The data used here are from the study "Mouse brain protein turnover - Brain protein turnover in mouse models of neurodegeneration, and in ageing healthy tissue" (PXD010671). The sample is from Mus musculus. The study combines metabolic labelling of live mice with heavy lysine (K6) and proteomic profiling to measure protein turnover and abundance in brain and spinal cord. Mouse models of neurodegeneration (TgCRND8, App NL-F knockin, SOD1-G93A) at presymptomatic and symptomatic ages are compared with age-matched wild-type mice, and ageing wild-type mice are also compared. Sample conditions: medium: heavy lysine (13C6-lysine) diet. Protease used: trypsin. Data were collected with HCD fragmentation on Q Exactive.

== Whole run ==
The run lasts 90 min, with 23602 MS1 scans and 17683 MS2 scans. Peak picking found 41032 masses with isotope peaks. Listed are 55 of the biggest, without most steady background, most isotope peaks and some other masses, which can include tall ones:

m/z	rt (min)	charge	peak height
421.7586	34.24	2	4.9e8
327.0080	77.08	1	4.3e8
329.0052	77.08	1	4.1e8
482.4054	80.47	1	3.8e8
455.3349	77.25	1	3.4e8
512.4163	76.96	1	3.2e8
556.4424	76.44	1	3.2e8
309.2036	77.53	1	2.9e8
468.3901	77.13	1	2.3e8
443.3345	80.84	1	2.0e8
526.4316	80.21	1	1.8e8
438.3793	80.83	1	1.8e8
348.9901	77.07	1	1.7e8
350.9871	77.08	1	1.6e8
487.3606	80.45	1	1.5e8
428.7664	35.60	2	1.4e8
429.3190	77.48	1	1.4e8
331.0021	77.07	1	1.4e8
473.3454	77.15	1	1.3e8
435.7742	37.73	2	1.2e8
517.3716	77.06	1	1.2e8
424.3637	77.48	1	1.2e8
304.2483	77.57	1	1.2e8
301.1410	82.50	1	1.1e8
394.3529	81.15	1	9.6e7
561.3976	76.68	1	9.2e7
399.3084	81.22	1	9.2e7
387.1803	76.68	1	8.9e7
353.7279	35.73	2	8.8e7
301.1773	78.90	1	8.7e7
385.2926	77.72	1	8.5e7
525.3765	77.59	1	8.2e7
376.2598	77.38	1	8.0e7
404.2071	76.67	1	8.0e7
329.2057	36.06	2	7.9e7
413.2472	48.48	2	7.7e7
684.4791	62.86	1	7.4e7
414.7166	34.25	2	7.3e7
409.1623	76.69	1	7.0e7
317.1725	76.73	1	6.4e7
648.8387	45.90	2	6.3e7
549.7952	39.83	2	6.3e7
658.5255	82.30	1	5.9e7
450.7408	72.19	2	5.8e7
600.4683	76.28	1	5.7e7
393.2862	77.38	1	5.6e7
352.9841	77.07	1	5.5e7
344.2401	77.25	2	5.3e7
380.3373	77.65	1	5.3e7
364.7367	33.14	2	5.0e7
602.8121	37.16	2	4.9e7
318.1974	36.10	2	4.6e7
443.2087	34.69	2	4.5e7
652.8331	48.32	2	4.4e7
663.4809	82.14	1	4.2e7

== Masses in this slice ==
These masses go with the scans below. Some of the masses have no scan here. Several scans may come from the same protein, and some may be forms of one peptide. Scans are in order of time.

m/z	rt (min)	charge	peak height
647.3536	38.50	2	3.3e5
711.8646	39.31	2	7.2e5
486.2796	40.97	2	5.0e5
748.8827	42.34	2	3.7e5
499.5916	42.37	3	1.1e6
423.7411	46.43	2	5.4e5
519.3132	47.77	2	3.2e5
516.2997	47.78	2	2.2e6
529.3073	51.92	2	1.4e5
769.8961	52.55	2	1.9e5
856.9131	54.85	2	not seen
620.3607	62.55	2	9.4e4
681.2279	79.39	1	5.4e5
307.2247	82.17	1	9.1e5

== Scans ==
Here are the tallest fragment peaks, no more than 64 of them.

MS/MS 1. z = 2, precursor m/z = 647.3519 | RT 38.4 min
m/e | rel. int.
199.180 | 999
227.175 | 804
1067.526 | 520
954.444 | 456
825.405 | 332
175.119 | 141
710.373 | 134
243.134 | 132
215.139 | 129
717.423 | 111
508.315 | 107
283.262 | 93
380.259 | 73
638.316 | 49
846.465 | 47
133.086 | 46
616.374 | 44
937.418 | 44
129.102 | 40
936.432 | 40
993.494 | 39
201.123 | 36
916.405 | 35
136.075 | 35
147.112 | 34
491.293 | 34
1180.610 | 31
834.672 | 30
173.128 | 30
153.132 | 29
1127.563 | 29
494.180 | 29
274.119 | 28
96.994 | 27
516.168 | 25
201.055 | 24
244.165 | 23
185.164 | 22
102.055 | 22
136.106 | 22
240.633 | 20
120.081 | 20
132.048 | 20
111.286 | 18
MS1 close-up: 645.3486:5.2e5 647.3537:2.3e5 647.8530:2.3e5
Identified fragments:
ion	m/z
y1	153.132
y3	380.259
y4	508.315
y6	710.373
y7	825.405
y8	954.444
y9	1067.526
y10	1180.610
b2	227.175
y1-NH3	136.106
y4-NH3	491.293
y8-H2O	936.432
y8-NH3	937.418
a2	199.180
internal-IE-CO	215.139
internal-IE	243.134
immonium E	102.055
Possible identities:
- ILIEDSDQNLK(+6.02) [secure, 99%]
From: AP-3 complex subunit delta-1 (Ap3d1, O54774)

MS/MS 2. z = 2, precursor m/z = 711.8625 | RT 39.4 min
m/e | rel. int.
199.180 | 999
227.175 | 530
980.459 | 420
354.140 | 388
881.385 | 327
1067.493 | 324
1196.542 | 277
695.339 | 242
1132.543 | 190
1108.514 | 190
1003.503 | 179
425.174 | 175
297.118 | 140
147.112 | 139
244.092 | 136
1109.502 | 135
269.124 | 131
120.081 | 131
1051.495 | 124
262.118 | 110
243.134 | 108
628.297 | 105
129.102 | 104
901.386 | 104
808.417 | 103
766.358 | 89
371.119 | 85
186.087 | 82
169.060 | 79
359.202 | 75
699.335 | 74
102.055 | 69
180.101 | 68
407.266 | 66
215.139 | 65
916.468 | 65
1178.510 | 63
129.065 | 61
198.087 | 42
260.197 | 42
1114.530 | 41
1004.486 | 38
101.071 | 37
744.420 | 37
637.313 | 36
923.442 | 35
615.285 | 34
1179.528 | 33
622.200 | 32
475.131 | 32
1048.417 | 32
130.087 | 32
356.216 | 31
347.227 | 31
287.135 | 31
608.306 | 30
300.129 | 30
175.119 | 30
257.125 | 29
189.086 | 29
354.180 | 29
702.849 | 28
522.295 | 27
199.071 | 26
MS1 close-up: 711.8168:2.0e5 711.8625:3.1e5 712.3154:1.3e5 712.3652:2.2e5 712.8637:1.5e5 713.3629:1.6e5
Identified fragments:
ion	m/z
y1	147.112
y2	260.197
y3	347.227
y5	608.306
y6	695.339
y7	808.417
y8	923.442
y9	980.459
y10	1067.493
y11	1196.542
b2	227.175
b3	356.216
y1-H2O	129.102
y1-NH3	130.087
y7-CH4SO	744.420
y9-CH4SO	916.468
y10-CH4SO	1003.503
y11-CH4SO	1132.543
y11-NH3	1179.528
a2	199.180
precursor-H2O++	702.849
internal-LE-CO	215.139
internal-LE	243.134
immonium E	102.055
Possible identities:
- LLESGDLSM(+15.99)NSIK [secure, 99%]
From: AP-3 complex subunit delta-1 (Ap3d1, O54774)

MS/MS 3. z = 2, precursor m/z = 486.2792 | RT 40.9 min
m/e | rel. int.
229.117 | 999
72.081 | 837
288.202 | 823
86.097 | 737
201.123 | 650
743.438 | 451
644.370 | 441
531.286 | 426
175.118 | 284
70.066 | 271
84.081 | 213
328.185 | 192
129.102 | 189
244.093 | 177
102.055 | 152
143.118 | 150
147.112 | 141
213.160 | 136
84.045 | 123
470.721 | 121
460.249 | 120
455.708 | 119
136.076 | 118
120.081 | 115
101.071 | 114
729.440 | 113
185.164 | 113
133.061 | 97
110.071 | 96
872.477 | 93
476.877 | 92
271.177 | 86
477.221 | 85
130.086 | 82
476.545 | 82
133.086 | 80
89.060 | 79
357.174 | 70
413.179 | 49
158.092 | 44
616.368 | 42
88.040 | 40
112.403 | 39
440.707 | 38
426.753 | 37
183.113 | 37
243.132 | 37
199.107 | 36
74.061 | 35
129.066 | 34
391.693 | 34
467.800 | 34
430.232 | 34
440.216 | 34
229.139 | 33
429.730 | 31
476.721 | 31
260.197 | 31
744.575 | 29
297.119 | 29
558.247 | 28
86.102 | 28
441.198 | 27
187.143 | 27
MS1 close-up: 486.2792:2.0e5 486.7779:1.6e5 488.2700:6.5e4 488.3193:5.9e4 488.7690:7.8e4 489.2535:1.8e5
Identified fragments:
ion	m/z
y1	175.118
y2	288.202
y4	460.249
y5	531.286
y6	644.370
y7	743.438
y8	872.477
b2	229.117
b3	328.185
y1-NH3	158.092
y2-NH3	271.177
a2	201.123
internal-AG-CO	101.071
internal-AG	129.066
internal-VL-CO	185.164
internal-VL	213.160
internal-AGD	244.093
internal-LAGD	357.174
immonium V	72.081
immonium E-H2O	84.045
immonium L/I	86.097
immonium D	88.040
immonium E	102.055
Possible identities:
- VEVLAGDLR [secure, 99%]
From: Contactin-2 (Cntn2, Q61330)

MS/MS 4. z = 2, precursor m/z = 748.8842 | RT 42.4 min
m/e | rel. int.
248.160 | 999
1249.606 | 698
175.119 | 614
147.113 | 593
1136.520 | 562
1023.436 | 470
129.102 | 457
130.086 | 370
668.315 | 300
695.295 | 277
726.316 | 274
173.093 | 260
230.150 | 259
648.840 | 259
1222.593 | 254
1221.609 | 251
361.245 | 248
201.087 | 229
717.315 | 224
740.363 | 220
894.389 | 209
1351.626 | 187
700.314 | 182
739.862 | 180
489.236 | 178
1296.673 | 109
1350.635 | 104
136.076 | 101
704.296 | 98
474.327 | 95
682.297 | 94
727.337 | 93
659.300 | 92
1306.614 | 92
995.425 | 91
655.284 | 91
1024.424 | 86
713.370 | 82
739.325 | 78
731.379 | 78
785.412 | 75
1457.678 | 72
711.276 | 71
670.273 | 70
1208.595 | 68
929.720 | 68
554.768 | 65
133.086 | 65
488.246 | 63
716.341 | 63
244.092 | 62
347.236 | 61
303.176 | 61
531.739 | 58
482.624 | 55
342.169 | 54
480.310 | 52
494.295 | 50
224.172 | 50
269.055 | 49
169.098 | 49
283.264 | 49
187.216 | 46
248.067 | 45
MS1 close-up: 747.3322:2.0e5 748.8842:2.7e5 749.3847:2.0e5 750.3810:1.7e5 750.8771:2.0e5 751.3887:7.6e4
Identified fragments:
ion	m/z
y1	147.113
y2	248.160
y3	361.245
y4	474.327
y11	1296.673
y11++	648.840
y12++	713.370
b2	201.087
b8	894.389
b9	1023.436
b10	1136.520
b11	1249.606
b12	1350.635
y1-H2O	129.102
y1-NH3	130.086
y2-H2O	230.150
a2	173.093
a11	1221.609
precursor-NH3++	740.363
immonium Y	136.076
Possible identities:
- AEGTTYRDELLTK [secure, 98%]
From: AP-3 complex subunit delta-1 (Ap3d1, O54774)

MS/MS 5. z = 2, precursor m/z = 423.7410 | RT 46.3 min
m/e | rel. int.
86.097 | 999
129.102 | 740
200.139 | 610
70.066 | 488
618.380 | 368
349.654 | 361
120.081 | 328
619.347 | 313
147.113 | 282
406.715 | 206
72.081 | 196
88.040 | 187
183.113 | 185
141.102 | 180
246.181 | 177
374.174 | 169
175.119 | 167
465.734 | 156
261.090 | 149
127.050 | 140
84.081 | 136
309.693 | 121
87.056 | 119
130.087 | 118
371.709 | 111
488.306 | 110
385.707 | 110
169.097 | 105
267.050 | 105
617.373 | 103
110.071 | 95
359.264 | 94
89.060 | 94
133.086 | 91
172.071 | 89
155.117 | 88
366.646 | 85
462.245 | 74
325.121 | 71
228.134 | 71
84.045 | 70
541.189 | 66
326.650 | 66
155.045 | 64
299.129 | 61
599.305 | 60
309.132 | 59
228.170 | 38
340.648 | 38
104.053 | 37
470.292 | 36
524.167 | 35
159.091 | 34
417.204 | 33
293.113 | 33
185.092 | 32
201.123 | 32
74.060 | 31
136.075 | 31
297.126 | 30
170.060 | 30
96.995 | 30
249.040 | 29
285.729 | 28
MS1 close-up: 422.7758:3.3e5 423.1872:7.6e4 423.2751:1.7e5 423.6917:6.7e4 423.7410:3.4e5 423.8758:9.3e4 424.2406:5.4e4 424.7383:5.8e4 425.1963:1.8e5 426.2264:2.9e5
Identified fragments:
ion	m/z
y1	147.113
y2	246.181
y3	359.264
y4	488.306
y5	619.347
b2	228.134
y1-H2O	129.102
y1-NH3	130.087
y2-H2O	228.170
y4-H2O	470.292
a1	87.056
a2	200.139
internal-LME	374.174
immonium V	72.081
immonium E-H2O	84.045
immonium K-NH3	84.081
immonium L/I	86.097
immonium M	104.053
Possible identities:
- NLMEIVK [secure, 99%]
From: AP-3 complex subunit delta-1 (Ap3d1, O54774)

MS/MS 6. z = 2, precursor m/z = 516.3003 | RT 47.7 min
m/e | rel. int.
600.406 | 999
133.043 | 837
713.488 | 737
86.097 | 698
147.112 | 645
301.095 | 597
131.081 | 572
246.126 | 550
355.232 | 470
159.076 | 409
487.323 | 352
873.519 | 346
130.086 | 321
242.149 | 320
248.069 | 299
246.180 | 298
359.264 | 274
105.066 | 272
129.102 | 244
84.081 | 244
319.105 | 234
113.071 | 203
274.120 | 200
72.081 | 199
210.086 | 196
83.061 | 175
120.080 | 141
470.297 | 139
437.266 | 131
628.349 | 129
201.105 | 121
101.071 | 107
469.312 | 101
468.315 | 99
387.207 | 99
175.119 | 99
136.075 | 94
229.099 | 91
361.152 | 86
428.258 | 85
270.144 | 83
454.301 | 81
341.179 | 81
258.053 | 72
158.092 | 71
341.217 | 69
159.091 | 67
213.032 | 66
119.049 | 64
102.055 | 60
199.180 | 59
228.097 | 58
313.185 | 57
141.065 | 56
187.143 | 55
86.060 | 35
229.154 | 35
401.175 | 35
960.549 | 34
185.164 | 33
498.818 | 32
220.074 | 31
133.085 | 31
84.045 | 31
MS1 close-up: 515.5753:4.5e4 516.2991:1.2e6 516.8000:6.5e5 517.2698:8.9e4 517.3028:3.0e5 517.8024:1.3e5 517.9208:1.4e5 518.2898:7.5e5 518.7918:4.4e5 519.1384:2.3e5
Identified fragments:
ion	m/z
y1	147.112
y2	246.180
y3	359.264
y4	487.323
y5	600.406
y6	713.488
y7	873.519
y7++	437.266
y8	960.549
b2	159.076
b3	319.105
y1-H2O	129.102
y1-NH3	130.086
y2-NH3	229.154
y4-H2O	469.312
y4-NH3	470.297
b2-H2O	141.065
b3-H2O	301.095
a2	131.081
internal-SC(+57.02)-CO	220.074
internal-LQ	242.149
internal-C(+57.02)I-CO	246.126
internal-SC(+57.02)	248.069
internal-C(+57.02)I	274.120
internal-QLV	341.217
internal-ILQ	355.232
internal-SC(+57.02)I	361.152
internal-C(+57.02)IL	387.207
internal-LQLV	454.301
internal-ILQL	468.315
immonium V	72.081
immonium Q-NH3	84.045
immonium K-NH3	84.081
immonium L/I	86.097
immonium Q	101.071
immonium C(cam)	133.043
Possible identities:
- ASC(+57.02)ILQLVK [secure, 99%]
From: AP-3 complex subunit delta-1 (Ap3d1, O54774)

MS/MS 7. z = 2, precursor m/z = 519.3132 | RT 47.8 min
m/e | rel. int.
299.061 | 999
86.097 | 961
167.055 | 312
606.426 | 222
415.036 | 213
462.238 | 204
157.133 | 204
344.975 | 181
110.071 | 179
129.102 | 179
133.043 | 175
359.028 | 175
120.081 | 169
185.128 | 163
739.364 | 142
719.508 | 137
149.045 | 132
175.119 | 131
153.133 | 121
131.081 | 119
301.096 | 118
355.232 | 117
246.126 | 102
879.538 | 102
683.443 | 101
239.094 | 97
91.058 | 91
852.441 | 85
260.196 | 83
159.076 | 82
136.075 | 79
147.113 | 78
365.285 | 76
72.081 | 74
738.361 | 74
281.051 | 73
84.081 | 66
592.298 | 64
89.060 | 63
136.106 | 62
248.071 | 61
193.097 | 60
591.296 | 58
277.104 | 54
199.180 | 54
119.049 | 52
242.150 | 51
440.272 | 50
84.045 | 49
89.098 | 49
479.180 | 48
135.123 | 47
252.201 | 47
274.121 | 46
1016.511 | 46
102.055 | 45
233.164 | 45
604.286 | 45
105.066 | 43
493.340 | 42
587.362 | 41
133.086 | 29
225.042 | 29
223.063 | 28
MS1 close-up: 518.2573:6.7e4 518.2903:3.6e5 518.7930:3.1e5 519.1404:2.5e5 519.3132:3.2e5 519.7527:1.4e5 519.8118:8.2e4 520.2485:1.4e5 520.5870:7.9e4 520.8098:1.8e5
Against scan 6, this peptide measures about 6.03 Da heavier. The peaks in common include that scan's b2. Moved by the same mass: that scan's y1 to 153.133, y2 to 252.201, y3 to 365.285, y4 to 493.340, y5 to 606.426.
Identified fragments:
ion	m/z
y1	153.133
y2	252.201
y3	365.285
y4	493.340
y5	606.426
y6	719.508
y7	879.538
y7++	440.272
b2	159.076
y1-H2O	135.123
y1-NH3	136.106
b3-H2O	301.096
a2	131.081
internal-ILQ	355.232
immonium V	72.081
immonium Q-NH3	84.045
immonium L/I	86.097
immonium C(cam)	133.043
Possible identities:
- ASC(+57.02)ILQLVK(+6.02) [secure, 99%]
From: AP-3 complex subunit delta-1 (Ap3d1, O54774)

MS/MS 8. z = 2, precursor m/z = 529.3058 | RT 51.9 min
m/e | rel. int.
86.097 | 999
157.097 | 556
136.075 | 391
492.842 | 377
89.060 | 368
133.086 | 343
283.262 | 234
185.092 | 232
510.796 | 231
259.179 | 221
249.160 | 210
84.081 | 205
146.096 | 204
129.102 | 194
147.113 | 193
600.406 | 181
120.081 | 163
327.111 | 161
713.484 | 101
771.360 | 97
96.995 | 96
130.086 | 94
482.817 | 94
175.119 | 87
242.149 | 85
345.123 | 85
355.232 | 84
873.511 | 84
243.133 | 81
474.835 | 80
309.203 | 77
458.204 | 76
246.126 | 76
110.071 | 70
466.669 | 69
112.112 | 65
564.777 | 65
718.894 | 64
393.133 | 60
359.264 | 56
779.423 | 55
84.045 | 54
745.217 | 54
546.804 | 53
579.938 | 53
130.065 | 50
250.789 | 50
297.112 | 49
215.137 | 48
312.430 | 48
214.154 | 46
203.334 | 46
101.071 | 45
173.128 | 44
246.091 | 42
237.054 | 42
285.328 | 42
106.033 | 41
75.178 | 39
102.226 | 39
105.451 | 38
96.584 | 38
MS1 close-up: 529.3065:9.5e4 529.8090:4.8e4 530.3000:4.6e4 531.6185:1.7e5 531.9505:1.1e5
Compared with scan 6, the neutral mass is about 26.01 Da heavier. Shared peaks include that scan's y1, y3, y5, y6 and y7. Moved by the same mass: that scan's b2 to 185.092, b3 to 345.123.
Identified fragments:
ion	m/z
y1	147.113
y3	359.264
y5	600.406
y6	713.484
y7	873.511
b2	185.092
b3	345.123
b4	458.204
y1-H2O	129.102
y1-NH3	130.086
b3-H2O	327.111
a2	157.097
internal-ILQ	355.232
immonium Q-NH3	84.045
immonium K-NH3	84.081
immonium L/I	86.097
immonium Q	101.071
Possible identities:
- (+26.02)-ASC(+57.02)ILQLVK [favoured, 80%]
- another sequence or form [outside chance, 20%]
From: AP-3 complex subunit delta-1 (Ap3d1, O54774), if the peptide is right

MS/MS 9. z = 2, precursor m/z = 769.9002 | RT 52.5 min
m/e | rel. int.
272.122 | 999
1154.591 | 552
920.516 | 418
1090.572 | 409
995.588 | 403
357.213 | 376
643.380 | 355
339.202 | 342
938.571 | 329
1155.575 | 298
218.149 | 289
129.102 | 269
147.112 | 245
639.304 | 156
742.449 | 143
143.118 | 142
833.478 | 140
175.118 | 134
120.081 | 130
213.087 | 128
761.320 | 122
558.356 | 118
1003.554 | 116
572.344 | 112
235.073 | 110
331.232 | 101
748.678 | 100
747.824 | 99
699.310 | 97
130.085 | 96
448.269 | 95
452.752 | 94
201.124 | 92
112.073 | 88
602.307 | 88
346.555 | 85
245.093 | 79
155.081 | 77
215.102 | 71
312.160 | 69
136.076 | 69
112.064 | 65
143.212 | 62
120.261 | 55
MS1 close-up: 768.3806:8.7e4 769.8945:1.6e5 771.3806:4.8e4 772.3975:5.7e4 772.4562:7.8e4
Identified fragments:
ion	m/z
y1	147.112
y2	218.149
y3	331.232
y5	558.356
y7	833.478
y8	920.516
y10	1154.591
b2	215.102
b3	272.122
y1-H2O	129.102
y1-NH3	130.085
y2-NH3	201.124
y9-CH4SO	1003.554
immonium F	120.081
Possible identities:
- VDGISM(+15.99)SFQNLLAK [secure, 99%]
From: AP-3 complex subunit delta-1 (Ap3d1, O54774)

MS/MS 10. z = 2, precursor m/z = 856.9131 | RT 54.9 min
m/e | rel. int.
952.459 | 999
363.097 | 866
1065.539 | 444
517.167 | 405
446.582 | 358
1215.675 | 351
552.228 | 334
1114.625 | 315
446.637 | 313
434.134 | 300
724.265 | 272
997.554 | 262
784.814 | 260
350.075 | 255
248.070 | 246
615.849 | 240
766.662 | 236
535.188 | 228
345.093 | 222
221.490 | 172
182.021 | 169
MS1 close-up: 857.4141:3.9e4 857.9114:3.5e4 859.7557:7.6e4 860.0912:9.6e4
Identified fragments:
ion	m/z
y4	552.228
y8	952.459
y9	1065.539
b2	248.070
b3	363.097
b4	434.134
b5	535.188
y11-CH4SO	1215.675
b3-H2O	345.093
b5-H2O	517.167
Possible identities:
- C(+57.02)SDATLLSSLLEEM(+15.99)K [secure, 99%]
From: AP-3 complex subunit delta-1 (Ap3d1, O54774)

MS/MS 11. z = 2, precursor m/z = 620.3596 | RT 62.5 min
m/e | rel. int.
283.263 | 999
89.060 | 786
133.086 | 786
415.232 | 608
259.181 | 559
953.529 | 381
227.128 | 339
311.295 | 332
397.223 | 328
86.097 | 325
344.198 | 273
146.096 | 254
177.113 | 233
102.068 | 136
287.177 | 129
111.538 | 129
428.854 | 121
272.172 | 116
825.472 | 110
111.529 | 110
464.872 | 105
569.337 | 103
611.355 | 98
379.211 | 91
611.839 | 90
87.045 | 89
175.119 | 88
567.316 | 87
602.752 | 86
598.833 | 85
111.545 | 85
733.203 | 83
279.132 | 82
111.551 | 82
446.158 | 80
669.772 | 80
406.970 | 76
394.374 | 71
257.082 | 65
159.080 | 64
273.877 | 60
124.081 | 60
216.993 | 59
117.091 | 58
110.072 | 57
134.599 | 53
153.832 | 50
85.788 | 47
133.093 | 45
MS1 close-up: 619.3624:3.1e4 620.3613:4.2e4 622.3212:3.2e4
Identified fragments:
ion	m/z
y1	175.119
y2	272.172
y5	611.355
y7	825.472
y9	953.529
b2	287.177
b3	344.198
b4	415.232
b4-H2O	397.223
a2	259.181
precursor-NH3++	611.839
immonium L/I	86.097
Possible identities:
- (+26.02)-LFGALTPLEPR [probable, 85%]
- another sequence or form [outside chance, 15%]
From: AP-3 complex subunit delta-1 (Ap3d1, O54774)

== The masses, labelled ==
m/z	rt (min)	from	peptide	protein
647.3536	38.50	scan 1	ILIEDSDQNLK(+6.02)	Ap3d1
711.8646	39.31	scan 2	LLESGDLSM(+15.99)NSIK	Ap3d1
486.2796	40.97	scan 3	VEVLAGDLR	Cntn2
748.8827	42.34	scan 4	AEGTTYRDELLTK	Ap3d1
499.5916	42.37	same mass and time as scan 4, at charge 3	AEGTTYRDELLTK	Ap3d1
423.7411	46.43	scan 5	NLMEIVK	Ap3d1
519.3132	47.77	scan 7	ASC(+57.02)ILQLVK(+6.02)	Ap3d1
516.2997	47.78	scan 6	ASC(+57.02)ILQLVK	Ap3d1
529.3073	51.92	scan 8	(+26.02)-ASC(+57.02)ILQLVK (uncertain)	Ap3d1, if the peptide is right
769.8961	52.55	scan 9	VDGISM(+15.99)SFQNLLAK	Ap3d1
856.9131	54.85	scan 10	C(+57.02)SDATLLSSLLEEM(+15.99)K	Ap3d1
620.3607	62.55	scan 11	(+26.02)-LFGALTPLEPR	Ap3d1
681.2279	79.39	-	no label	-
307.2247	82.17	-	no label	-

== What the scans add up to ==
- Scans 1, 2, 4, 5, 6, 7, 9, 10 and 11: 8 peptides of AP-3 complex subunit delta-1 (Ap3d1, O54774). These scans cover residues 244-254, 310-320, 372-378, 387-399, 572-580, 1107-1133 and 1179-1193 of its 1199 residues. Scan 8 may belong here too.